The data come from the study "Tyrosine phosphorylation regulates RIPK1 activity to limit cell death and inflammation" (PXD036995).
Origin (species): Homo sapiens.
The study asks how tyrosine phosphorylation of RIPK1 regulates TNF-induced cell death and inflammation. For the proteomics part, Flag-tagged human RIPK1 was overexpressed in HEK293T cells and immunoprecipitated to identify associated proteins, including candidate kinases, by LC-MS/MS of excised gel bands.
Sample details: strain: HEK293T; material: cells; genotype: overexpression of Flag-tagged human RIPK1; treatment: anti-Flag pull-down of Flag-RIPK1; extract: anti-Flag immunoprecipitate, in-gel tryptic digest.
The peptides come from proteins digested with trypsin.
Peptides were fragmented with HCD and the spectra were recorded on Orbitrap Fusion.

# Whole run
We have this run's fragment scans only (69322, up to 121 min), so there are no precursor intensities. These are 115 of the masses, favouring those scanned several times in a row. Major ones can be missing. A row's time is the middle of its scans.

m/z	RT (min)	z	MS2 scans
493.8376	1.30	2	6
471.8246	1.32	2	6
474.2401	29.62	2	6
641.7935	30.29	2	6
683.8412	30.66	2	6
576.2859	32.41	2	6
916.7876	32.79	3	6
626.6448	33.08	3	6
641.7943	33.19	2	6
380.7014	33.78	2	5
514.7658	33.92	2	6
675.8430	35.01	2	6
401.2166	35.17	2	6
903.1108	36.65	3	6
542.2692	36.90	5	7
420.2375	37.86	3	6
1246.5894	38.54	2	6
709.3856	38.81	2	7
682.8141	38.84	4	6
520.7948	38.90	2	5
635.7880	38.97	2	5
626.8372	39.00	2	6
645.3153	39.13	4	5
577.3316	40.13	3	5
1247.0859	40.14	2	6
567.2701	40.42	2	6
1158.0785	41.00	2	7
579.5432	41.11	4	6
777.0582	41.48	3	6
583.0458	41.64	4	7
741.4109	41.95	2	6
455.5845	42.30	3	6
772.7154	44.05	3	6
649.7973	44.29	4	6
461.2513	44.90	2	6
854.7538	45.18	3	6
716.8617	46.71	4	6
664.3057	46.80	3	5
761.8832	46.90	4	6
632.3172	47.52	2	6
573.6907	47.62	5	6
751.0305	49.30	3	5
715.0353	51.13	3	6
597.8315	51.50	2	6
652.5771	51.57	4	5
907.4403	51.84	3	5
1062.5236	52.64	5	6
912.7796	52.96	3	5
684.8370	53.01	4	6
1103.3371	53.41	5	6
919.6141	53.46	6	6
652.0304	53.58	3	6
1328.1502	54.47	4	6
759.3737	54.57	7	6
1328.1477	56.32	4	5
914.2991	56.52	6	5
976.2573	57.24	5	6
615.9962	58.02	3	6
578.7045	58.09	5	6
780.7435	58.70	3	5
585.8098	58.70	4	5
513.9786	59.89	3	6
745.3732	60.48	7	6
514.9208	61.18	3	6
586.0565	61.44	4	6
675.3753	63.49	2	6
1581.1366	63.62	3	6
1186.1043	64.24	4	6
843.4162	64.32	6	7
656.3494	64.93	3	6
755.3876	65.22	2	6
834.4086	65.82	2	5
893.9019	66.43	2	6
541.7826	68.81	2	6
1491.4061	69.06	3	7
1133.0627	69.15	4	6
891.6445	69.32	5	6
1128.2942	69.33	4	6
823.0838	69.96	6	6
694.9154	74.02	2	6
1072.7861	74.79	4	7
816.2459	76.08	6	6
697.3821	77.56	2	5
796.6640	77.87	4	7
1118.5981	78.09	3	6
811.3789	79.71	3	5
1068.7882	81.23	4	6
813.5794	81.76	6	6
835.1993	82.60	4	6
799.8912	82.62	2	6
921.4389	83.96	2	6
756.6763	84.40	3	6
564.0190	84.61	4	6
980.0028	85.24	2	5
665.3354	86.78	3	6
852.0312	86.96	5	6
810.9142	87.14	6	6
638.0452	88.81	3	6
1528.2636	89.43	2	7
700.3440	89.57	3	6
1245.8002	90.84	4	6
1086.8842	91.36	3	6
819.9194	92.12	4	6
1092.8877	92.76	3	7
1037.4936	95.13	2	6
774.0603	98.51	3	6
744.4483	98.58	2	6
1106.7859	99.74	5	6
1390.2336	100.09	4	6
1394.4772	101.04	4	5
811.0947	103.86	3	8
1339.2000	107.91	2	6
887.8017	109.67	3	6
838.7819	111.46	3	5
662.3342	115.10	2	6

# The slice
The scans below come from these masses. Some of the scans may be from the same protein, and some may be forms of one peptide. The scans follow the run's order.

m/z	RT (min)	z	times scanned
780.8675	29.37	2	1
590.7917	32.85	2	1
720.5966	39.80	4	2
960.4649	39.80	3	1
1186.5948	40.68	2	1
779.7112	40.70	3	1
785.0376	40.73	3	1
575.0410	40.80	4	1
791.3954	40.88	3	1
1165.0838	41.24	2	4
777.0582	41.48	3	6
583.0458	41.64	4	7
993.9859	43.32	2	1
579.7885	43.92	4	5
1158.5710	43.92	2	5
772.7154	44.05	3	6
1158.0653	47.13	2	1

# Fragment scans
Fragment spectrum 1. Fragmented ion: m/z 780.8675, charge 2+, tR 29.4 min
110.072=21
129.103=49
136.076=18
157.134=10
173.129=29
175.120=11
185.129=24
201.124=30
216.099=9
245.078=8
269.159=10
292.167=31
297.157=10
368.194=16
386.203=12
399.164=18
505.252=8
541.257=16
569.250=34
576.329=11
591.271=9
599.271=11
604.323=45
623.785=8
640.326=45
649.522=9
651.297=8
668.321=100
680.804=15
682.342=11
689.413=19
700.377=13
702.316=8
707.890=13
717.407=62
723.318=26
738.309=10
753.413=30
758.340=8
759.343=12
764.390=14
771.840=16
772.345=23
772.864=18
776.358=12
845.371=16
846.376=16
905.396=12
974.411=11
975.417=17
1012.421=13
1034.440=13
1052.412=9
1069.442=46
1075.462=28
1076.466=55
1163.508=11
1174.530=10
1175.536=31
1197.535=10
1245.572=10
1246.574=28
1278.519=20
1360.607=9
Identified fragments:
* 399.164 = y3+ +HNE
* 1012.421 = y8+
* 1069.442 = y9+ +G
* 1197.535 = y10+ +K
* 599.271 = y10++
* 1360.607 = y11+ +Y
* 680.804 = y11++
* 201.124 = b2+ +TV
* 245.078 = y2-NH3+
* 1052.412 = y9-NH3+
* 173.129 = a2+
* 772.345 = p-NH3++
* 110.072 = imm(H)
* 136.076 = imm(Y)
Top candidate: TVYKGPNC[Carbamidomethyl]IEHNE
Reliability: 0.75

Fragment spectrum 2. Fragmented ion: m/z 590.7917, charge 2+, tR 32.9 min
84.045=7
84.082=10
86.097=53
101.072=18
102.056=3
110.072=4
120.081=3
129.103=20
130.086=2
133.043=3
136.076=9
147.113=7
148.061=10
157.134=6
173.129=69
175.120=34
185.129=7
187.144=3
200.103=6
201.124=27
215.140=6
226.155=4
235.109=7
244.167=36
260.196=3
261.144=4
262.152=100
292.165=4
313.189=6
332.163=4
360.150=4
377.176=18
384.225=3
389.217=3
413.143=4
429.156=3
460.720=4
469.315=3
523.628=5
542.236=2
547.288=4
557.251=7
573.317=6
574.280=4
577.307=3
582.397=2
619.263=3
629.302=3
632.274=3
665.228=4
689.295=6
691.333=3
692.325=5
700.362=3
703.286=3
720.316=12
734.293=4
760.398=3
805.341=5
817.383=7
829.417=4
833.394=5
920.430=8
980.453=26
Identified fragments:
* 148.061 = y1+ +E
* 261.144 = y2+ +I
* 632.274 = y5+ +PNC[Carbamidomethyl]
* 689.295 = y6+ +G
* 817.383 = y7+ +K
* 980.453 = y8+ +Y
* 201.124 = b2+ +TV
* 760.398 = b7+
* 920.430 = b8+ +C[Carbamidomethyl]
* 460.720 = b8++
* 173.129 = a2+
* 429.156 = internal GPNC[Carbamidomethyl]
* 84.045 = imm(E-H2O)
* 84.082 = imm(K-NH3)
* 86.097 = imm(L/I)
* 102.056 = imm(E)
* 133.043 = imm(C(cam))
* 136.076 = imm(Y)
Top candidate: TVYKGPNC[Carbamidomethyl]IE
Reliability: 0.99

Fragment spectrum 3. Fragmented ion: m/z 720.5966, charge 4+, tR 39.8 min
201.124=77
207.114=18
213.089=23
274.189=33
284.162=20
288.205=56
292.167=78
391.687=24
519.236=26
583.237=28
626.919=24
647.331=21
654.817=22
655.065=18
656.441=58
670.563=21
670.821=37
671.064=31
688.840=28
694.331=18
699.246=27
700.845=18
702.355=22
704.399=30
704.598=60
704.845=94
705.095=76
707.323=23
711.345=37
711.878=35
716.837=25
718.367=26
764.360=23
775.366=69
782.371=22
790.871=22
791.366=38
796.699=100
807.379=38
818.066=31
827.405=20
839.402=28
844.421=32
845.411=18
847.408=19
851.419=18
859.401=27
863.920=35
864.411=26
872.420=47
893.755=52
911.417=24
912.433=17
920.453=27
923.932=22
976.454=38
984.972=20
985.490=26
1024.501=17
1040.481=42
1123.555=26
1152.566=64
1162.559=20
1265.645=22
Identified fragments:
* 583.237 = y4+
* 711.345 = y5+ +K
* 782.371 = y6+ +A
* 391.687 = y6++
* 911.417 = y7+ +E
* 790.871 = y13++
* 859.401 = y14++ +H
* 923.932 = y15++ +E
* 796.699 = y20+++
* 839.402 = y21+++ +K
* 893.755 = y22+++ +Y
* 670.563 = y22++++
* 201.124 = b2+ +TV
* 1162.559 = b10+
* 707.323 = b12++ +HN
* 807.379 = b14++ +EA
* 863.920 = b15++ +L
* 920.453 = b16++ +L
* 984.972 = b17++ +E
* 864.411 = b22+++
* 519.236 = y4-CH4SO+
* 647.331 = y5-CH4SO+
* 718.367 = y6-CH4SO+
* 847.408 = y7-CH4SO+
* 827.405 = y14-CH4SO++
* 976.454 = b17-NH3++
* 1040.481 = b18-H2O++
* 704.598 = p-CH4SO++++
* 704.845 = p-CH4SO++++ isotope
* 705.095 = p-CH4SO++++ 2nd isotope
* 791.366 = y13++ isotope
Top candidate: TVYKGPNC[Carbamidomethyl]IEHNEALLEEAKM[Oxidation]M[Oxidation]NR
Reliability: 0.99

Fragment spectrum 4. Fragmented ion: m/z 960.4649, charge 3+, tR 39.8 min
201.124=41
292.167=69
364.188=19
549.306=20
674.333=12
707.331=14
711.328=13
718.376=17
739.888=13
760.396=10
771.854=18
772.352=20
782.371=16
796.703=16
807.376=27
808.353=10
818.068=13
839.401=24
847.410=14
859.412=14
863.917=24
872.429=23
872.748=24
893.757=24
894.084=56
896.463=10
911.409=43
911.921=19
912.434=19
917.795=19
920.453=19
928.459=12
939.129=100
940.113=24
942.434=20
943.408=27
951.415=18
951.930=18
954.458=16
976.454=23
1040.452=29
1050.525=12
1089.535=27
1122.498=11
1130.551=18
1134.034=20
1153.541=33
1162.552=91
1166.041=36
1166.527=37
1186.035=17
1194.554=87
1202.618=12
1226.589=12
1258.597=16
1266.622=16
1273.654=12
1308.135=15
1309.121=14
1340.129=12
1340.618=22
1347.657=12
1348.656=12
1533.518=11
The same neutral mass as scan 3, in a different charge state and at about the same time. Shared peaks include scan 3's b15++, b16++, y5+, y6+, y7+, y14++, y21+++ and y22+++.
Identified fragments:
* 711.328 = y5+
* 782.371 = y6+ +A
* 911.409 = y7+ +E
* 1040.452 = y8+ +E
* 1153.541 = y9+ +L
* 1266.622 = y10+ +L
* 859.412 = y14++
* 1166.041 = y19++
* 1194.554 = y20++ +G
* 1258.597 = y21++ +K
* 839.401 = y21+++
* 1340.129 = y22++ +Y
* 893.757 = y22+++
* 201.124 = b2+ +TV
* 364.188 = b3+ +Y
* 549.306 = b5+ +KG
* 760.396 = b7+ +PN
* 1162.552 = b10+ +C[Carbamidomethyl]IE
* 707.331 = b12++ +HN
* 771.854 = b13++ +E
* 807.376 = b14++ +A
* 863.917 = b15++ +L
* 920.453 = b16++ +L
* 847.410 = y7-CH4SO+
* 1089.535 = y9-CH4SO+
* 1202.618 = y10-CH4SO+
* 1273.654 = y11-CH4SO+
* 1134.034 = y19-CH4SO++
* 1186.035 = y20-NH3++
* 1226.589 = y21-CH4SO++
* 976.454 = b17-NH3++
* 939.129 = p-CH4SO+++
* 954.458 = p-H2O+++
* 292.167 = internal YK
* 772.352 = b13++ isotope
* 894.084 = y22+++ isotope
Top candidate: TVYKGPNC[Carbamidomethyl]IEHNEALLEEAKM[Oxidation]M[Oxidation]NR
Reliability: 0.99

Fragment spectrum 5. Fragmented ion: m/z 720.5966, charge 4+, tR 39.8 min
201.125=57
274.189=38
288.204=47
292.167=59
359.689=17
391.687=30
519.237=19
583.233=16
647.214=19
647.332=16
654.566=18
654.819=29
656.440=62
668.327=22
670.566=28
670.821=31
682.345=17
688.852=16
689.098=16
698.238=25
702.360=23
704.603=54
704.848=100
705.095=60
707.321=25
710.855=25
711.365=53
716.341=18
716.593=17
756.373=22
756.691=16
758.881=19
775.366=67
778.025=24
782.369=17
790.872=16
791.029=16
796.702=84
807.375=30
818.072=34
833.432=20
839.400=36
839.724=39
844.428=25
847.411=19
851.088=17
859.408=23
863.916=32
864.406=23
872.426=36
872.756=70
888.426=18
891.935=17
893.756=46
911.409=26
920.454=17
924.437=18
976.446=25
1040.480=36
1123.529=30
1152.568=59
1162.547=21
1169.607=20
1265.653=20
Same precursor as scan 3 and at about the same time. Shared peaks include that scan's y6++, y7+, y13++, y14++, y20+++, y21+++, y22+++ and y22++++.
Identified fragments:
* 583.233 = y4+
* 782.369 = y6+ +AK
* 391.687 = y6++
* 911.409 = y7+ +E
* 790.872 = y13++
* 859.408 = y14++ +H
* 796.702 = y20+++
* 839.400 = y21+++ +K
* 893.756 = y22+++ +Y
* 670.566 = y22++++
* 201.125 = b2+ +TV
* 1162.547 = b10+
* 707.321 = b12++ +HN
* 807.375 = b14++ +EA
* 863.916 = b15++ +L
* 920.454 = b16++ +L
* 864.406 = b22+++
* 519.237 = y4-CH4SO+
* 647.332 = y5-CH4SO+
* 359.689 = y6-CH4SO++
* 847.411 = y7-CH4SO+
* 758.881 = y13-CH4SO++
* 1040.480 = b18-H2O++
* 716.341 = p-NH3++++
* 670.821 = y22++++ isotope
* 716.593 = p-NH3++++ isotope
Top candidate: TVYKGPNC[Carbamidomethyl]IEHNEALLEEAKM[Oxidation]M[Oxidation]NR
Reliability: 0.99

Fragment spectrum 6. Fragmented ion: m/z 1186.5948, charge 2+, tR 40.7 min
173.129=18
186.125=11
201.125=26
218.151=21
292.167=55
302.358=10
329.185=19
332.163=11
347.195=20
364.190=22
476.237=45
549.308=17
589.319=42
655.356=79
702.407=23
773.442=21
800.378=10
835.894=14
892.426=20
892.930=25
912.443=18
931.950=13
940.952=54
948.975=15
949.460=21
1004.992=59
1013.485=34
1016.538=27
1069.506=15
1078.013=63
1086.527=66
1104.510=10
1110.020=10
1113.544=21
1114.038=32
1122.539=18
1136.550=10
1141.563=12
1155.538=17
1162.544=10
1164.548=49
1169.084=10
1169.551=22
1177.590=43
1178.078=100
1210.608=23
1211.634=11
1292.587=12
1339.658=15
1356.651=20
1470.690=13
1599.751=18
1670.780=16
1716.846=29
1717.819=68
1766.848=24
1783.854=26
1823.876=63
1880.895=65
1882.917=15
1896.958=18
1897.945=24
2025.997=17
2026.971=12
Against scan 2, the neutral mass is about 1191.61 Da heavier. Recurring here: scan 2's b2+. Moved by the same mass: that scan's y1+ to 1339.658 (y11+ here), y5+ to 1823.876 (y15+ here), y6+ to 1880.895 (y16+ here).
Identified fragments:
* 218.151 = y2+ +AK
* 347.195 = y3+ +E
* 476.237 = y4+ +E
* 589.319 = y5+ +L
* 702.407 = y6+ +L
* 773.442 = y7+ +A
* 1016.538 = y9+ +NE
* 1210.608 = y10+ +H[Carbamidomethyl]
* 1339.658 = y11+ +E
* 1823.876 = y15+
* 912.443 = y15++
* 1880.895 = y16+ +G
* 940.952 = y16++
* 1004.992 = y17++ +K
* 1086.527 = y18++ +Y
* 201.125 = b2+ +TV
* 364.190 = b3+ +Y
* 549.308 = b5+ +KG
* 1162.544 = b10+
* 1356.651 = b11+ +H[Carbamidomethyl]
* 1470.690 = b12+ +N
* 1599.751 = b13+ +E
* 800.378 = b13++
* 1670.780 = b14+ +A
* 835.894 = b14++
* 1783.854 = b15+ +L
* 892.426 = b15++
* 1896.958 = b16+ +L
* 948.975 = b16++
* 2025.997 = b17+ +E
* 1013.485 = b17++
* 1078.013 = b18++ +E
* 1113.544 = b19++ +A
* 329.185 = y3-H2O+
* 931.950 = y16-H2O++
* 1766.848 = b15-NH3+
* 1069.506 = b18-NH3++
* 1104.510 = b19-H2O++
* 173.129 = a2+
* 1177.590 = p-H2O++
* 1178.078 = p-NH3++
* 186.125 = internal KG
* 292.167 = internal YK
* 892.930 = b15++ isotope
* 1114.038 = b19++ isotope
* 1897.945 = b16+ isotope
Top candidate: TVYKGPNC[Carbamidomethyl]IEH[Carbamidomethyl]NEALLEEAK
Reliability: 0.90

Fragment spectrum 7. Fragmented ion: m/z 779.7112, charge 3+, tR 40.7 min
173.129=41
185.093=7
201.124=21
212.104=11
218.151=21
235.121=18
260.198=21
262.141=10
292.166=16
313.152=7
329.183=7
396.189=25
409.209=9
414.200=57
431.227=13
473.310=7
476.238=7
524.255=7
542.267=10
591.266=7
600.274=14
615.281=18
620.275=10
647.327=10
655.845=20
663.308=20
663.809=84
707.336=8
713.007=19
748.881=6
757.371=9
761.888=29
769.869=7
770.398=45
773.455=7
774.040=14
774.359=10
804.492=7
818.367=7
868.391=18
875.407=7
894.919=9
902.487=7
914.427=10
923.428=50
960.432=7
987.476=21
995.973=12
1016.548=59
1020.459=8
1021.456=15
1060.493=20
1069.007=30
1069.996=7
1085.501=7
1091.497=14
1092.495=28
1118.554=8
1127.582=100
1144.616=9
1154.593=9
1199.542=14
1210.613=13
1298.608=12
Relative to scan 6, this peptide measures about 35.06 Da lighter. Shared peaks include that scan's b2+, y2+ and y4+. Shifted by that mass, divided by the ion's charge: scan 6's b14++ to 818.367, b17++ to 995.973, b18++ to 1060.493, y15++ to 894.919, y16++ to 923.428.
Identified fragments:
* 218.151 = y2+ +AK
* 476.238 = y4+ +EE
* 902.487 = y8+
* 894.919 = y15++
* 923.428 = y16++ +G
* 987.476 = y17++ +K
* 1069.007 = y18++ +Y
* 713.007 = y18+++
* 201.124 = b2+ +TV
* 818.367 = b14++
* 995.973 = b17++ +LLE
* 1060.493 = b18++ +E
* 329.183 = y3-H2O+
* 914.427 = y16-H2O++
* 173.129 = a2+
* 774.040 = p-NH3+++
Top candidate: TVYKGPNC[Carbamidomethyl]IEHNEALLEEAK plus a sodium ion in place of a proton (+21.982 Da), site not determined
Reliability: 0.90

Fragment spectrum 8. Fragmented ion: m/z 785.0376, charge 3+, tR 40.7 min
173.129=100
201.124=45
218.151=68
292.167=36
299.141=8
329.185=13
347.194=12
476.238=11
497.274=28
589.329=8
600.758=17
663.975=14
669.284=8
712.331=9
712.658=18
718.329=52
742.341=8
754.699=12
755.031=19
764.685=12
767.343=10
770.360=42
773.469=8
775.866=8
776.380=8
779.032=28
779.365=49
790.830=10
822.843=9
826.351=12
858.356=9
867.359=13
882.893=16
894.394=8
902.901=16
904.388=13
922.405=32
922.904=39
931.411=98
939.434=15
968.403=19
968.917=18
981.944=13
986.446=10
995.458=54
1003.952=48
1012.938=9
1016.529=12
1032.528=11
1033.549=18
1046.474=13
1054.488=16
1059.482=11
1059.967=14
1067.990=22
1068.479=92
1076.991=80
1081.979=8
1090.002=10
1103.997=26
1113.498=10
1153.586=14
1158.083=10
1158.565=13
Compared with scan 6, this peptide measures about 19.08 Da lighter. Shared peaks include that scan's b2+, y2+, y3+, y4+ and y9+. Moved by the same mass, divided by the ion's charge: scan 6's b13++ to 790.830, b14++ to 826.351, b15++ to 882.893, b16++ to 939.434, b17++ to 1003.952.
Identified fragments:
* 218.151 = y2+ +AK
* 347.194 = y3+ +E
* 476.238 = y4+ +E
* 1016.529 = y9+
* 1153.586 = y10+ +H
* 902.901 = y15++
* 931.411 = y16++ +G
* 995.458 = y17++ +K
* 663.975 = y17+++
* 1076.991 = y18++ +Y
* 718.329 = y18+++
* 201.124 = b2+ +TV
* 600.758 = b10++
* 669.284 = b11++ +H
* 790.830 = b13++ +NE
* 826.351 = b14++ +A
* 882.893 = b15++ +L
* 939.434 = b16++ +L
* 1003.952 = b17++ +E
* 1068.479 = b18++ +E
* 1103.997 = b19++ +A
* 329.185 = y3-H2O+
* 894.394 = y15-NH3++
* 922.405 = y16-H2O++
* 922.904 = y16-NH3++
* 986.446 = y17-H2O++
* 1067.990 = y18-H2O++
* 1059.482 = b18-H2O++
* 1059.967 = b18-NH3++
* 173.129 = a2+
* 779.032 = p-H2O+++
* 779.365 = p-NH3+++
* 292.167 = internal YK
Top candidate: TVYKGPNC[Carbamidomethyl]IEHNEALLEEAK plus a calcium ion in place of two protons (+37.947 Da), site not determined
Reliability: 0.90

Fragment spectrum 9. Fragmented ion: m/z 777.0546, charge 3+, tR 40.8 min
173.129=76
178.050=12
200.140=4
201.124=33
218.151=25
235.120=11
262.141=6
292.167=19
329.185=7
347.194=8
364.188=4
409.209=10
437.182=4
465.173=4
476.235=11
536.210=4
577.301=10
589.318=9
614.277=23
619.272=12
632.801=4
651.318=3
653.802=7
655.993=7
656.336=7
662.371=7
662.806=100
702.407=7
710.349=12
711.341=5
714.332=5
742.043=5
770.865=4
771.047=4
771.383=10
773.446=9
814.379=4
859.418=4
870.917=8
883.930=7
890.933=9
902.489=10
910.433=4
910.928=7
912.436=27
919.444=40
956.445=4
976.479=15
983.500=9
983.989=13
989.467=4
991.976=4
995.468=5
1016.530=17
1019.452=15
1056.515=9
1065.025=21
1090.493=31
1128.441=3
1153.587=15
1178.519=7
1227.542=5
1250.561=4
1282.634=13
Compared with scan 6, this peptide measures about 43.03 Da lighter. The peaks in common include scan 6's b3+, y2+, y3+, y4+, y5+, y6+, y7+ and y9+. Shifted by that mass, divided by the ion's charge: scan 6's b14++ to 814.379, b15++ to 870.917, b17++ to 991.976, b18++ to 1056.515, y15++ to 890.933.
Identified fragments:
* 218.151 = y2+ +AK
* 347.194 = y3+ +E
* 476.235 = y4+ +E
* 589.318 = y5+ +L
* 702.407 = y6+ +L
* 773.446 = y7+ +A
* 902.489 = y8+ +E
* 1016.530 = y9+ +N
* 1153.587 = y10+ +H
* 577.301 = y10++
* 1282.634 = y11+ +E
* 890.933 = y15++
* 919.444 = y16++ +G
* 983.500 = y17++ +K
* 655.993 = y17+++
* 1065.025 = y18++ +Y
* 710.349 = y18+++
* 201.124 = b2+ +TV
* 364.188 = b3+ +Y
* 814.379 = b14++
* 870.917 = b15++ +L
* 991.976 = b17++ +LE
* 1056.515 = b18++ +E
* 200.140 = y2-H2O+
* 329.185 = y3-H2O+
* 910.433 = y16-H2O++
* 910.928 = y16-NH3++
* 173.129 = a2+
* 771.047 = p-H2O+++
* 771.383 = p-NH3+++
* 292.167 = internal YK
Top candidate: TVYKGPNC[Propionamide]IEHNEALLEEAK
Reliability: 0.70

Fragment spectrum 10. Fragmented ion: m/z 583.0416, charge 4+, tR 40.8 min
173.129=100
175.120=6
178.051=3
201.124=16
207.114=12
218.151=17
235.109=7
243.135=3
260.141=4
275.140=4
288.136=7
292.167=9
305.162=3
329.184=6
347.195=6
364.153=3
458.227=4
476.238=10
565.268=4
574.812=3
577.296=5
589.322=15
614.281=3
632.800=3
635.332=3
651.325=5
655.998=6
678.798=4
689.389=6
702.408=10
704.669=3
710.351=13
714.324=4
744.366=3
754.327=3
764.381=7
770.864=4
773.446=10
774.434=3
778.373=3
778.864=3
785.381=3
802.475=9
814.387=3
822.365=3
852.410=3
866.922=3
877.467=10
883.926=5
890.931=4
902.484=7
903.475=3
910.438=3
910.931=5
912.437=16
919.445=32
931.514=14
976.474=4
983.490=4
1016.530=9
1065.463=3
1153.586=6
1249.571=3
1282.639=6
Identified fragments:
* 218.151 = y2+ +AK
* 347.195 = y3+ +E
* 476.238 = y4+ +E
* 589.322 = y5+ +L
* 702.408 = y6+ +L
* 773.446 = y7+ +A
* 902.484 = y8+ +E
* 1016.530 = y9+ +N
* 1153.586 = y10+ +H
* 577.296 = y10++
* 1282.639 = y11+ +E
* 785.381 = y13++ +C[Propionamide]I
* 890.931 = y15++ +PN
* 919.445 = y16++ +G
* 983.490 = y17++ +K
* 655.998 = y17+++
* 710.351 = y18+++ +Y
* 201.124 = b2+ +TV
* 778.864 = b13++
* 814.387 = b14++ +A
* 704.669 = b18+++
* 329.184 = y3-H2O+
* 458.227 = y4-H2O+
* 910.438 = y16-H2O++
* 910.931 = y16-NH3++
* 173.129 = a2+
* 243.135 = internal IE
* 292.167 = internal YK
Top candidate: TVYKGPNC[Propionamide]IEHNEALLEEAK
Reliability: 0.40

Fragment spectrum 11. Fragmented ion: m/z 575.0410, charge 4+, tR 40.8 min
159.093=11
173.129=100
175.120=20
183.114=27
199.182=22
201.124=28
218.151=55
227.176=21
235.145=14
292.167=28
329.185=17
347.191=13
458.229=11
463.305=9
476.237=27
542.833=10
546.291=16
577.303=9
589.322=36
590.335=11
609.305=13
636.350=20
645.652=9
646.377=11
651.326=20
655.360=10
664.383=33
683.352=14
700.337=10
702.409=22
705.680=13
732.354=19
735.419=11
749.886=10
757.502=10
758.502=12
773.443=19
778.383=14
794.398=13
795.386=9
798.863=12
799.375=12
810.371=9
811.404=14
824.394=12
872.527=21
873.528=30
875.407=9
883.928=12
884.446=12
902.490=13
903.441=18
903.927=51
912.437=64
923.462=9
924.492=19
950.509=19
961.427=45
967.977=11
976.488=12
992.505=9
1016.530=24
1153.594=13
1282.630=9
Compared with scan 6, this peptide measures about 75.04 Da lighter. Shared peaks include scan 6's y2+, y3+, y4+, y5+, y6+, y7+ and y9+.
Identified fragments:
* 218.151 = y2+ +AK
* 347.191 = y3+ +E
* 476.237 = y4+ +E
* 589.322 = y5+ +L
* 702.409 = y6+ +L
* 773.443 = y7+ +A
* 902.490 = y8+ +E
* 1016.530 = y9+ +N
* 1153.594 = y10+ +H
* 577.303 = y10++
* 1282.630 = y11+ +E
* 778.383 = y13++ +C[Carbamidomethyl]I
* 883.928 = y15++ +PN
* 912.437 = y16++ +G
* 976.488 = y17++ +K
* 651.326 = y17+++
* 705.680 = y18+++ +Y
* 183.114 = b2+ +T[Dehydrated]V
* 201.124 = y2-NH3+
* 329.185 = y3-H2O+
* 458.229 = y4-H2O+
* 875.407 = y15-NH3++
* 903.441 = y16-H2O++
* 903.927 = y16-NH3++
* 967.977 = y17-NH3++
* 199.182 = internal LL-CO
* 227.176 = internal LL
* 292.167 = internal YK
Top candidate: T[Dehydrated]VYKGPNC[Carbamidomethyl]IEHNEALLEEAK
Reliability: 0.80

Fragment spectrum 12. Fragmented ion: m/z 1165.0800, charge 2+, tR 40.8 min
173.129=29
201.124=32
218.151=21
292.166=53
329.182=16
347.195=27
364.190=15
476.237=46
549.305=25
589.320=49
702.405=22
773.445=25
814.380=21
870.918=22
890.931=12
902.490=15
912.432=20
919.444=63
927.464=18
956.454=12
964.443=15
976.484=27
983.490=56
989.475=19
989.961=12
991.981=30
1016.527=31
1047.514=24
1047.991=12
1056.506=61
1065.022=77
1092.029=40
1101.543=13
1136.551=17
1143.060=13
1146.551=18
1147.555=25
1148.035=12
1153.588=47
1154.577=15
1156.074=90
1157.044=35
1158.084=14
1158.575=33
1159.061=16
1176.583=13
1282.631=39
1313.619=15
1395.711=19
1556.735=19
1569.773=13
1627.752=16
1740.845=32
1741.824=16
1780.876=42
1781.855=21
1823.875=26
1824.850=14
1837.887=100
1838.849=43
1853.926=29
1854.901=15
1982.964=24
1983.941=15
Compared with scan 6, this peptide measures about 43.03 Da lighter. Recurring here: that scan's b5+, y2+, y3+, y4+, y5+, y6+, y7+ and y9+. Shifted by that mass, divided by the ion's charge: scan 6's b11+ to 1313.619, b13+ to 1556.735, b14+ to 1627.752, b14++ to 814.380, b15+ to 1740.845.
Identified fragments:
* 218.151 = y2+ +AK
* 347.195 = y3+ +E
* 476.237 = y4+ +E
* 589.320 = y5+ +L
* 702.405 = y6+ +L
* 773.445 = y7+ +A
* 902.490 = y8+ +E
* 1016.527 = y9+ +N
* 1153.588 = y10+ +H
* 1282.631 = y11+ +E
* 1395.711 = y12+ +I
* 1569.773 = y13+ +C[Propionamide]
* 1780.876 = y15+ +PN
* 890.931 = y15++
* 1837.887 = y16+ +G
* 919.444 = y16++
* 983.490 = y17++ +K
* 1065.022 = y18++ +Y
* 201.124 = b2+ +TV
* 364.190 = b3+ +Y
* 549.305 = b5+ +KG
* 1047.514 = b9+
* 1176.583 = b10+ +E
* 1313.619 = b11+ +H
* 1556.735 = b13+ +NE
* 1627.752 = b14+ +A
* 814.380 = b14++
* 1740.845 = b15+ +L
* 870.918 = b15++
* 1853.926 = b16+ +L
* 927.464 = b16++
* 1982.964 = b17+ +E
* 991.981 = b17++
* 1056.506 = b18++ +E
* 1092.029 = b19++ +A
* 329.182 = y3-H2O+
* 1136.551 = y10-NH3+
* 1158.575 = b10-H2O+
* 1047.991 = b18-NH3++
* 173.129 = a2+
* 1156.074 = p-H2O++
* 292.166 = internal YK
Top candidate: TVYKGPNC[Propionamide]IEHNEALLEEAK
Reliability: 0.90

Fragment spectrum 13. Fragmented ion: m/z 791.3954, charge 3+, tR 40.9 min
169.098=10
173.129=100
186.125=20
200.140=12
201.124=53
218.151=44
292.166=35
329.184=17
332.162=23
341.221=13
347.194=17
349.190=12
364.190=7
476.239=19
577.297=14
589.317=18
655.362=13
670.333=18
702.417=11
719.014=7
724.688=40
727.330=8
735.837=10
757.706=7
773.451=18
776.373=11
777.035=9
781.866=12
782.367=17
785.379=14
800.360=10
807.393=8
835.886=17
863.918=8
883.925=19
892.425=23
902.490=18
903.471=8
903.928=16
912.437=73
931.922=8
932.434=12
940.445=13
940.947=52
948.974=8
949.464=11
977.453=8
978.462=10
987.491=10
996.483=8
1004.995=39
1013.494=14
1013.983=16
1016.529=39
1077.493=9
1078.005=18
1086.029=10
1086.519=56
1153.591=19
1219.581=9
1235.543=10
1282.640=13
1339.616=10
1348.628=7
Identified fragments: none made
Top candidate: unidentified

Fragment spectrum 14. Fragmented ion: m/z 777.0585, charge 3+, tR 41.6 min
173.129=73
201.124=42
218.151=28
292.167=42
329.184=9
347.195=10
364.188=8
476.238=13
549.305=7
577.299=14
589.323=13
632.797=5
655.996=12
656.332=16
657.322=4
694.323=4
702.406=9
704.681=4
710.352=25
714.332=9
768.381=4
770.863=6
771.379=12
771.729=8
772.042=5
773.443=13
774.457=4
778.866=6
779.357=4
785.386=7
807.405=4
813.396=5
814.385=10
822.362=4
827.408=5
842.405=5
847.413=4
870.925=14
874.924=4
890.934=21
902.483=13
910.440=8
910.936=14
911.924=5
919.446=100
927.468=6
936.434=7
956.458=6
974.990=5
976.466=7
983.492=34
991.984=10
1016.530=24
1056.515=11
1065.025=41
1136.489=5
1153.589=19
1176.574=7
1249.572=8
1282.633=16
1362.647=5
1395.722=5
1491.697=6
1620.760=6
Same neutral mass as scan 12, in a different charge state. The peaks in common include scan 12's y9+, y10+, y11+, y12+, y15++, y16++, y17++ and y18++.
Identified fragments:
* 218.151 = y2+ +AK
* 347.195 = y3+ +E
* 476.238 = y4+ +E
* 589.323 = y5+ +L
* 702.406 = y6+ +L
* 773.443 = y7+ +A
* 902.483 = y8+ +E
* 1016.530 = y9+ +N
* 1153.589 = y10+ +H
* 577.299 = y10++
* 1282.633 = y11+ +E
* 1395.722 = y12+ +I
* 785.386 = y13++ +C[Propionamide]
* 842.405 = y14++ +N
* 890.934 = y15++ +P
* 919.446 = y16++ +G
* 983.492 = y17++ +K
* 655.996 = y17+++
* 1065.025 = y18++ +Y
* 710.352 = y18+++
* 201.124 = b2+ +TV
* 364.188 = b3+ +Y
* 549.305 = b5+ +KG
* 1176.574 = b10+
* 657.322 = b11++ +H
* 778.866 = b13++ +NE
* 814.385 = b14++ +A
* 870.925 = b15++ +L
* 927.468 = b16++ +L
* 991.984 = b17++ +E
* 1056.515 = b18++ +E
* 329.184 = y3-H2O+
* 910.440 = y16-H2O++
* 910.936 = y16-NH3++
* 173.129 = a2+
* 771.379 = p-NH3+++
* 292.167 = internal YK
* 656.332 = y17+++ isotope
Top candidate: TVYKGPNC[Propionamide]IEHNEALLEEAK
Reliability: 0.90

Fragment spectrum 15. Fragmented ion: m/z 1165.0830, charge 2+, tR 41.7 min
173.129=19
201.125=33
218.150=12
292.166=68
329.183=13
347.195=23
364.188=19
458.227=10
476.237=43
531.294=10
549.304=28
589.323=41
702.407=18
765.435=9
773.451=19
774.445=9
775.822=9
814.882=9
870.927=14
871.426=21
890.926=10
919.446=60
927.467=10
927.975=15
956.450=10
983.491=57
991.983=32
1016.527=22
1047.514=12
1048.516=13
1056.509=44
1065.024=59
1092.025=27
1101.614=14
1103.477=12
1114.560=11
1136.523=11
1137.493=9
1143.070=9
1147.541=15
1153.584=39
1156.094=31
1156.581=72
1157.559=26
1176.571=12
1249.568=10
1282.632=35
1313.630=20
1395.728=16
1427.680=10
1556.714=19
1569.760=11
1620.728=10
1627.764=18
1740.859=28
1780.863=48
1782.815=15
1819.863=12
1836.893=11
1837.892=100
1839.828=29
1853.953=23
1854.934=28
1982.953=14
The same neutral mass as scan 14, in a different charge state and at about the same time. Recurring here: scan 14's y9+, y10+, y11+, y12+, y15++, y16++, y17++ and y18++.
Identified fragments:
* 218.150 = y2+ +AK
* 347.195 = y3+ +E
* 476.237 = y4+ +E
* 589.323 = y5+ +L
* 702.407 = y6+ +L
* 773.451 = y7+ +A
* 1016.527 = y9+ +NE
* 1153.584 = y10+ +H
* 1282.632 = y11+ +E
* 1395.728 = y12+ +I
* 1569.760 = y13+ +C[Propionamide]
* 1780.863 = y15+ +PN
* 890.926 = y15++
* 1837.892 = y16+ +G
* 919.446 = y16++
* 983.491 = y17++ +K
* 1065.024 = y18++ +Y
* 1114.560 = y19++ +V
* 201.125 = b2+ +TV
* 364.188 = b3+ +Y
* 549.304 = b5+ +KG
* 1176.571 = b10+
* 1313.630 = b11+ +H
* 1427.680 = b12+ +N
* 1556.714 = b13+ +E
* 1627.764 = b14+ +A
* 1740.859 = b15+ +L
* 870.927 = b15++
* 1853.953 = b16+ +L
* 927.467 = b16++
* 1982.953 = b17+ +E
* 991.983 = b17++
* 1056.509 = b18++ +E
* 1092.025 = b19++ +A
* 329.183 = y3-H2O+
* 458.227 = y4-H2O+
* 1819.863 = y16-H2O+
* 531.294 = b5-H2O+
* 1836.893 = b16-NH3+
* 173.129 = a2+
* 1156.094 = p-H2O++
* 1156.581 = p-NH3++
* 292.166 = internal YK
* 871.426 = b15++ isotope
* 927.975 = b16++ isotope
Top candidate: TVYKGPNC[Propionamide]IEHNEALLEEAK
Reliability: 0.90

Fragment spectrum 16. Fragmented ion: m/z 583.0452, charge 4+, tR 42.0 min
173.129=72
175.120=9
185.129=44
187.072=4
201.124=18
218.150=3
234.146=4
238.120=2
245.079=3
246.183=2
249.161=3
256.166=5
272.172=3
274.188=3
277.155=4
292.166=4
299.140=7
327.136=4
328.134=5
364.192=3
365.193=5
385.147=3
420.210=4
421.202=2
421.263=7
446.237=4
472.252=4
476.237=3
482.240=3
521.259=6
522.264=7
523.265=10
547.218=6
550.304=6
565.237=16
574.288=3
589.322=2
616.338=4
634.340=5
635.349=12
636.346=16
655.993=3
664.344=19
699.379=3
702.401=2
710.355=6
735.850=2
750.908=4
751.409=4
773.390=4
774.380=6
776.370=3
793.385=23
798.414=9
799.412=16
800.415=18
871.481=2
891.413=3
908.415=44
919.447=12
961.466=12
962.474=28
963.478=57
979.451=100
Identified fragments:
* 218.150 = y2+ +AK
* 476.237 = y4+ +EE
* 589.322 = y5+ +L
* 702.401 = y6+ +L
* 919.447 = y16++
* 655.993 = y17+++ +K
* 710.355 = y18+++ +Y
* 201.124 = b2+ +TV
* 364.192 = b3+ +Y
* 776.370 = y13-H2O++
* 173.129 = a2+
Top candidate: TVYKGPNC[Carbamidomethyl]IE[Methyl]HNEALLEEAK
Reliability: 0.15
Close rivals: TVYKGPNC[Carbamidomethyl]IEHNE[Methyl]ALLEEAK (prob. 0.15)
Localization is not certain.

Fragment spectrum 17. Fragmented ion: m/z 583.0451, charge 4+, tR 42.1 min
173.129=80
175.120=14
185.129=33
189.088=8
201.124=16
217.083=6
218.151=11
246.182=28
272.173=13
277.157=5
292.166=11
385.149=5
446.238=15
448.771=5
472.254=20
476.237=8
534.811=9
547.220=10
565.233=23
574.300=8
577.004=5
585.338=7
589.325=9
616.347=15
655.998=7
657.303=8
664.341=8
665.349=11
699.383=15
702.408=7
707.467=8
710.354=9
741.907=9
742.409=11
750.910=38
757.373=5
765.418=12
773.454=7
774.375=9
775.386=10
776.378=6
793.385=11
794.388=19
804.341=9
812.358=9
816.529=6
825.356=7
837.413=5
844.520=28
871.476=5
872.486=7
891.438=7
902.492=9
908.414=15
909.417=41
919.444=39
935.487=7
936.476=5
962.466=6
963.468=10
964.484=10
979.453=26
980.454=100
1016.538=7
Same neutral mass as scan 15, in a different charge state and at about the same time. The peaks in common include that scan's b2+, y2+, y4+, y5+, y6+, y7+, y9+ and y16++.
Identified fragments:
* 218.151 = y2+ +AK
* 476.237 = y4+ +EE
* 589.325 = y5+ +L
* 702.408 = y6+ +L
* 773.454 = y7+ +A
* 902.492 = y8+ +E
* 1016.538 = y9+ +N
* 919.444 = y16++
* 655.998 = y17+++ +K
* 710.354 = y18+++ +Y
* 201.124 = b2+ +TV
* 776.378 = y13-H2O++
* 173.129 = a2+
Top candidate: TVYKGPNC[Propionamide]IEHNEALLEEAK
Reliability: 0.65

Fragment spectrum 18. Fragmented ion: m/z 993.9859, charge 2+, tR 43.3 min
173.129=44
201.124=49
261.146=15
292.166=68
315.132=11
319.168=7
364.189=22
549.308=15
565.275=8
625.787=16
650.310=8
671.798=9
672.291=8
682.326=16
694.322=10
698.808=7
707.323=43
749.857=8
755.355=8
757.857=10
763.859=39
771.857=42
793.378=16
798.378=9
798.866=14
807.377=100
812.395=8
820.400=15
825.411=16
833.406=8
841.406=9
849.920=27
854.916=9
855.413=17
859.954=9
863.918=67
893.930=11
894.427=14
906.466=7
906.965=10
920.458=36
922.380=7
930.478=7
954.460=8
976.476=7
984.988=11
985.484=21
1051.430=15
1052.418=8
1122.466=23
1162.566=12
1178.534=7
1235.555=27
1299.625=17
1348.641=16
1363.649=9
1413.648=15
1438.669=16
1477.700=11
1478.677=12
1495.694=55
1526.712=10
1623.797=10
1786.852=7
Compared with scan 6, this peptide measures about 385.22 Da lighter. Recurring here: scan 6's b2+, b3+, b5+ and b10+. Shifted by that mass, divided by the ion's charge: scan 6's y11+ to 954.460 (y8+ here), y15+ to 1438.669 (y12+ here), y16+ to 1495.694 (y13+ here), y17++ to 812.395 (y14++ here), y18++ to 893.930 (y15++ here).
Identified fragments:
* 261.146 = y2+ +LE
* 825.411 = y7+
* 954.460 = y8+ +E
* 1438.669 = y12+
* 1495.694 = y13+ +G
* 1623.797 = y14+ +K
* 812.395 = y14++
* 1786.852 = y15+ +Y
* 893.930 = y15++
* 201.124 = b2+ +TV
* 364.189 = b3+ +Y
* 549.308 = b5+ +KG
* 1162.566 = b10+
* 1299.625 = b11+ +H
* 650.310 = b11++
* 1413.648 = b12+ +N
* 771.857 = b13++ +E
* 807.377 = b14++ +A
* 863.918 = b15++ +L
* 920.458 = b16++ +L
* 1477.700 = y13-H2O+
* 1478.677 = y13-NH3+
* 798.378 = b14-H2O++
* 798.866 = b14-NH3++
* 854.916 = b15-H2O++
* 855.413 = b15-NH3++
* 173.129 = a2+
* 984.988 = p-H2O++
* 985.484 = p-NH3++
* 292.166 = internal YK
* 315.132 = internal NEA
* 894.427 = y15++ isotope
Top candidate: TVYKGPNC[Carbamidomethyl]IEHNEALLE
Reliability: 0.99

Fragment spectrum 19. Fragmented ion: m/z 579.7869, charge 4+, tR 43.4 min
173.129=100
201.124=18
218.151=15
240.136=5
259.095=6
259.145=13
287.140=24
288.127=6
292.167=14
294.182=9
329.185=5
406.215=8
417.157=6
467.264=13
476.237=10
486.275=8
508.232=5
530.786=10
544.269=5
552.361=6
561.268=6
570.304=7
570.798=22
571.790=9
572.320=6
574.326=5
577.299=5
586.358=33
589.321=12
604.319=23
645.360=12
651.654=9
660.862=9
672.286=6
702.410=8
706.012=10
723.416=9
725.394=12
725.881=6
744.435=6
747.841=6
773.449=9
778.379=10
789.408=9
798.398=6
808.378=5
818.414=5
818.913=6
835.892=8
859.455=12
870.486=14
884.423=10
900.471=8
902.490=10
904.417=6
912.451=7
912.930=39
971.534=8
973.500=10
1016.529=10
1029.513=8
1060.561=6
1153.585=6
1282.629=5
Compared with scan 6, this peptide measures about 56.06 Da lighter. The peaks in common include that scan's b2+, y2+, y4+, y5+, y6+, y7+ and y9+. Moved by the same mass, divided by the ion's charge: that scan's y15++ to 884.423, y16++ to 912.930.
Identified fragments:
* 218.151 = y2+ +AK
* 476.237 = y4+ +EE
* 589.321 = y5+ +L
* 702.410 = y6+ +L
* 773.449 = y7+ +A
* 902.490 = y8+ +E
* 1016.529 = y9+ +N
* 1153.585 = y10+ +H
* 577.299 = y10++
* 1282.629 = y11+ +E
* 778.379 = y13++ +C[Carbamidomethyl]I
* 835.892 = y14++ +N[Deamidated]
* 884.423 = y15++ +P
* 912.930 = y16++ +G
* 651.654 = y17+++ +K
* 706.012 = y18+++ +Y
* 201.124 = b2+ +TV
* 329.185 = y3-H2O+
* 904.417 = y16-NH3++
* 912.451 = b16-NH3++
* 173.129 = a2+
* 259.095 = internal EE
* 292.167 = internal YK
Top candidate: TVYKGPN[Deamidated]C[Carbamidomethyl]IEHNEALLEEAK
Reliability: 0.98

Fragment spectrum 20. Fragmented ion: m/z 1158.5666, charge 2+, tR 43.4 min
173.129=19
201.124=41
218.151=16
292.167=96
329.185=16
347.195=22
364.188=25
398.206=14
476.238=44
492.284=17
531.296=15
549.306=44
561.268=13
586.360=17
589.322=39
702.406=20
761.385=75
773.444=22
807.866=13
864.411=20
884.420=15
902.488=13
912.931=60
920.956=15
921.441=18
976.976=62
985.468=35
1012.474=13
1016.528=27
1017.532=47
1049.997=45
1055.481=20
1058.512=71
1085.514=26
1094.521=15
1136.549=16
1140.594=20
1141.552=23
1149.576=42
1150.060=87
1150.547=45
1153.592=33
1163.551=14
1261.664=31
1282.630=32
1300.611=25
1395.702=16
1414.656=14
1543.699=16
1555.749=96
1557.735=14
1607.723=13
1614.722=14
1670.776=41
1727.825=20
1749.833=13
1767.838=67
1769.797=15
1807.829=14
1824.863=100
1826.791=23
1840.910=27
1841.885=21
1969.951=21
Same neutral mass as scan 19, at another charge and at about the same time. Shared peaks include that scan's y6+, y7+, y8+, y9+, y10+, y11+, y15++ and y16++.
Identified fragments:
* 218.151 = y2+ +AK
* 347.195 = y3+ +E
* 476.238 = y4+ +E
* 589.322 = y5+ +L
* 702.406 = y6+ +L
* 773.444 = y7+ +A
* 902.488 = y8+ +E
* 1016.528 = y9+ +N
* 1153.592 = y10+ +H
* 1282.630 = y11+ +E
* 1395.702 = y12+ +I
* 1555.749 = y13+ +C[Carbamidomethyl]
* 1670.776 = y14+ +N[Deamidated]
* 1767.838 = y15+ +P
* 884.420 = y15++
* 1824.863 = y16+ +G
* 912.931 = y16++
* 976.976 = y17++ +K
* 1058.512 = y18++ +Y
* 201.124 = b2+ +TV
* 364.188 = b3+ +Y
* 492.284 = b4+ +K
* 549.306 = b5+ +G
* 761.385 = b7+ +PN[Deamidated]
* 1163.551 = b10+ +C[Carbamidomethyl]IE
* 1300.611 = b11+ +H
* 1414.656 = b12+ +N
* 1543.699 = b13+ +E
* 1614.722 = b14+ +A
* 807.866 = b14++
* 1727.825 = b15+ +L
* 864.411 = b15++
* 1840.910 = b16+ +L
* 920.956 = b16++
* 1969.951 = b17+ +E
* 985.468 = b17++
* 1049.997 = b18++ +E
* 1085.514 = b19++ +A
* 329.185 = y3-H2O+
* 1136.549 = y10-NH3+
* 1749.833 = y15-H2O+
* 1807.829 = y16-NH3+
* 531.296 = b5-H2O+
* 173.129 = a2+
* 1149.576 = p-H2O++
* 1150.060 = p-NH3++
* 292.167 = internal YK
* 398.206 = internal KGPN[Deamidated]
Top candidate: TVYKGPN[Deamidated]C[Carbamidomethyl]IEHNEALLEEAK
Reliability: 0.99

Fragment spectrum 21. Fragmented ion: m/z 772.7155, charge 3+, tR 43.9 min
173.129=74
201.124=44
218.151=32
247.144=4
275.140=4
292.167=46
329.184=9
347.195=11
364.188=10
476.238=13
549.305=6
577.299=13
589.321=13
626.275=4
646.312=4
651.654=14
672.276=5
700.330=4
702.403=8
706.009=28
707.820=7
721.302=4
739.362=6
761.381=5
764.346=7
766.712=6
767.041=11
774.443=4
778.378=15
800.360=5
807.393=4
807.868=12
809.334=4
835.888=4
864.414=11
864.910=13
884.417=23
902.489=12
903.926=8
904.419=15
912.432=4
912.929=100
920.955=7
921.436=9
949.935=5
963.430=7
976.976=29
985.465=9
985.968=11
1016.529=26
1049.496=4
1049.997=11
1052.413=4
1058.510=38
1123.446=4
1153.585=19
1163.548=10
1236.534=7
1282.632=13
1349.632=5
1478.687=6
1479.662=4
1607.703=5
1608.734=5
Same neutral mass as scan 20, at another charge. Recurring here: scan 20's y8+, y9+, y10+, y11+, y15++, y16++, y17++ and y18++.
Identified fragments:
* 218.151 = y2+ +AK
* 347.195 = y3+ +E
* 476.238 = y4+ +E
* 589.321 = y5+ +L
* 702.403 = y6+ +L
* 902.489 = y8+ +EA
* 1016.529 = y9+ +N
* 1153.585 = y10+ +H
* 577.299 = y10++
* 1282.632 = y11+ +E
* 778.378 = y13++ +C[Carbamidomethyl]I
* 835.888 = y14++ +N[Deamidated]
* 884.417 = y15++ +P
* 912.929 = y16++ +G
* 976.976 = y17++ +K
* 651.654 = y17+++
* 1058.510 = y18++ +Y
* 706.009 = y18+++
* 201.124 = b2+ +TV
* 364.188 = b3+ +Y
* 549.305 = b5+ +KG
* 761.381 = b7+ +PN[Deamidated]
* 1163.548 = b10+ +C[Carbamidomethyl]IE
* 807.868 = b14++
* 864.414 = b15++ +L
* 920.955 = b16++ +L
* 985.465 = b17++ +E
* 1049.997 = b18++ +E
* 329.184 = y3-H2O+
* 903.926 = y16-H2O++
* 904.419 = y16-NH3++
* 1049.496 = y18-H2O++
* 912.432 = b16-NH3++
* 173.129 = a2+
* 766.712 = p-H2O+++
* 767.041 = p-NH3+++
* 292.167 = internal YK
* 864.910 = b15++ isotope
* 985.968 = b17++ isotope
Top candidate: TVYKGPN[Deamidated]C[Carbamidomethyl]IEHNEALLEEAK
Reliability: 0.99

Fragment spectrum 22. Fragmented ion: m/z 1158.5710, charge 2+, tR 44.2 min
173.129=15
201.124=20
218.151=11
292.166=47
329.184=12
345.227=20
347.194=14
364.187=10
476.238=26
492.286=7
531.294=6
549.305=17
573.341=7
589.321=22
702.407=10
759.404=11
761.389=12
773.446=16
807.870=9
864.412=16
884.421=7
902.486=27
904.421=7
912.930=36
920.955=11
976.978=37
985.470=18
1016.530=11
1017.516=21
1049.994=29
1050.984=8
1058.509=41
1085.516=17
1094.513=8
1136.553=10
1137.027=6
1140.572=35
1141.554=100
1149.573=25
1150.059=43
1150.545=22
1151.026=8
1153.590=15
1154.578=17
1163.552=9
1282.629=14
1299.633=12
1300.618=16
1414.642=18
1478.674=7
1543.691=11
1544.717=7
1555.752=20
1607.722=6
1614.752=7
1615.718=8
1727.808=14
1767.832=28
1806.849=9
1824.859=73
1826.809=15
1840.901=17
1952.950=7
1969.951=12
Same neutral mass as scan 21, at another charge and at about the same time. Shared peaks include that scan's y8+, y9+, y10+, y11+, y15++, y16++, y17++ and y18++.
Identified fragments:
* 218.151 = y2+ +AK
* 347.194 = y3+ +E
* 476.238 = y4+ +E
* 589.321 = y5+ +L
* 702.407 = y6+ +L
* 773.446 = y7+ +A
* 902.486 = y8+ +E
* 1016.530 = y9+ +N
* 1153.590 = y10+ +H
* 1282.629 = y11+ +E
* 1555.752 = y13+ +C[Carbamidomethyl]I
* 1767.832 = y15+ +PN[Deamidated]
* 884.421 = y15++
* 1824.859 = y16+ +G
* 912.930 = y16++
* 1952.950 = y17+ +K
* 976.978 = y17++
* 1058.509 = y18++ +Y
* 201.124 = b2+ +TV
* 364.187 = b3+ +Y
* 492.286 = b4+ +K
* 549.305 = b5+ +G
* 761.389 = b7+ +PN[Deamidated]
* 1163.552 = b10+ +C[Carbamidomethyl]IE
* 1300.618 = b11+ +H
* 1414.642 = b12+ +N
* 1543.691 = b13+ +E
* 807.870 = b14++ +A
* 1727.808 = b15+ +L
* 864.412 = b15++
* 1840.901 = b16+ +L
* 920.955 = b16++
* 1969.951 = b17+ +E
* 985.470 = b17++
* 1049.994 = b18++ +E
* 1085.516 = b19++ +A
* 329.184 = y3-H2O+
* 1136.553 = y10-NH3+
* 1806.849 = y16-H2O+
* 904.421 = y16-NH3++
* 531.294 = b5-H2O+
* 173.129 = a2+
* 1149.573 = p-H2O++
* 1150.059 = p-NH3++
* 292.166 = internal YK
Top candidate: TVYKGPN[Deamidated]C[Carbamidomethyl]IEHNEALLEEAK
Reliability: 0.99

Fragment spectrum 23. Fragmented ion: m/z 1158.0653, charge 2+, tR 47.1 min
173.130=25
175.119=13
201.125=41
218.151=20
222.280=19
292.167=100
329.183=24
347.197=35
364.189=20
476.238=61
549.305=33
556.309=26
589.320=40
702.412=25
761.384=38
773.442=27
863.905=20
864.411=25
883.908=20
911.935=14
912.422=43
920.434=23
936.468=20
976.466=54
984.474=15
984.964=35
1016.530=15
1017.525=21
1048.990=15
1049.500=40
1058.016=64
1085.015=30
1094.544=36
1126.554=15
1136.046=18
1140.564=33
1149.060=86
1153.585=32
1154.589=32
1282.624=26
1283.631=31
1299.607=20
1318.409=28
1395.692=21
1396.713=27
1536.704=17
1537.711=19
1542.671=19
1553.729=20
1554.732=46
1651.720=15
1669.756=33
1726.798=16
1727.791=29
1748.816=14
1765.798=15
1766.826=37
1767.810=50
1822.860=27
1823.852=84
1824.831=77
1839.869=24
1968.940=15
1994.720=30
Compared with scan 6, the neutral mass is about 57.06 Da lighter. Recurring here: that scan's b5+, y2+, y3+, y4+, y5+, y6+, y7+ and y9+. Shifted by that mass, divided by the ion's charge: that scan's b11+ to 1299.607, b13+ to 1542.671, b15+ to 1726.798, b15++ to 863.905, b17+ to 1968.940.
Identified fragments:
* 218.151 = y2+ +AK
* 347.197 = y3+ +E
* 476.238 = y4+ +E
* 589.320 = y5+ +L
* 702.412 = y6+ +L
* 773.442 = y7+ +A
* 1016.530 = y9+ +NE
* 1153.585 = y10+ +H
* 1282.624 = y11+ +E
* 1395.692 = y12+ +I
* 1669.756 = y14+ +NC[Carbamidomethyl]
* 1766.826 = y15+ +P
* 883.908 = y15++
* 1823.852 = y16+ +G
* 912.422 = y16++
* 976.466 = y17++ +K
* 1058.016 = y18++ +Y
* 201.125 = b2+ +TV
* 364.189 = b3+ +Y
* 549.305 = b5+ +KG
* 920.434 = b8+ +PNC[Carbamidomethyl]
* 1299.607 = b11+ +IEH
* 1542.671 = b13+ +NE
* 1726.798 = b15+ +AL
* 863.905 = b15++
* 1968.940 = b17+ +LE
* 984.964 = b17++
* 1049.500 = b18++ +E
* 1085.015 = b19++ +A
* 329.183 = y3-H2O+
* 1537.711 = y13-H2O+
* 1748.816 = y15-H2O+
* 1048.990 = y18-H2O++
* 1822.860 = b16-NH3+
* 911.935 = b16-NH3++
* 173.130 = a2+
* 1149.060 = p-H2O++
* 292.167 = internal YK
* 864.411 = b15++ isotope
* 1154.589 = y10+ isotope
* 1283.631 = y11+ isotope
* 1727.791 = b15+ isotope
Top candidate: TVYKGPNC[Carbamidomethyl]IEHNEALLEEAK
Reliability: 0.90

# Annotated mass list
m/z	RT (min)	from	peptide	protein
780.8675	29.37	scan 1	TVYKGPNC[Carbamidomethyl]IEHNE (uncertain)	RIPK1, if the peptide is right
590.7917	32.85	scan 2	TVYKGPNC[Carbamidomethyl]IE	RIPK1
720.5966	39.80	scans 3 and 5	TVYKGPNC[Carbamidomethyl]IEHNEALLEEAKM[Oxidation]M[Oxidation]NR	RIPK1
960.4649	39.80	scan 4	TVYKGPNC[Carbamidomethyl]IEHNEALLEEAKM[Oxidation]M[Oxidation]NR	RIPK1
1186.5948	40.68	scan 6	TVYKGPNC[Carbamidomethyl]IEH[Carbamidomethyl]NEALLEEAK	RIPK1
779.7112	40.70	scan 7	TVYKGPNC[Carbamidomethyl]IEHNEALLEEAK plus a sodium ion in place of a proton (+21.982 Da), site not determined	RIPK1
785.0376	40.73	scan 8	TVYKGPNC[Carbamidomethyl]IEHNEALLEEAK with a calcium ion in place of two protons (+37.947 Da) (unlocalised)	RIPK1
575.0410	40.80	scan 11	T[Dehydrated]VYKGPNC[Carbamidomethyl]IEHNEALLEEAK (uncertain)	RIPK1, if the peptide is right
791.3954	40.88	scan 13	unlabelled	-
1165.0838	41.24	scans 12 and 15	TVYKGPNC[Propionamide]IEHNEALLEEAK	RIPK1
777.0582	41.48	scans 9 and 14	TVYKGPNC[Propionamide]IEHNEALLEEAK	RIPK1
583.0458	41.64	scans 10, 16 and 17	TVYKGPNC[Propionamide]IEHNEALLEEAK (uncertain)	RIPK1, if the peptide is right
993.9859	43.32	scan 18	TVYKGPNC[Carbamidomethyl]IEHNEALLE	RIPK1
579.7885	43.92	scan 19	TVYKGPN[Deamidated]C[Carbamidomethyl]IEHNEALLEEAK	RIPK1
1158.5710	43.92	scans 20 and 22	TVYKGPN[Deamidated]C[Carbamidomethyl]IEHNEALLEEAK	RIPK1
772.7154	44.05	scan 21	TVYKGPN[Deamidated]C[Carbamidomethyl]IEHNEALLEEAK	RIPK1
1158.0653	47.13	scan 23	TVYKGPNC[Carbamidomethyl]IEHNEALLEEAK	RIPK1

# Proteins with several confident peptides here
- Scans 2, 3, 4, 5, 6, 7, 8, 12, 14, 15, 18, 19, 20, 21, 22 and 23: 4 peptides of Receptor-interacting serine/threonine-protein kinase 1 (RIPK1, Q13546). These scans cover residues 46-69 of its 671 residues. Scans 1, 9, 10, 11, 16 and 17 may belong here too.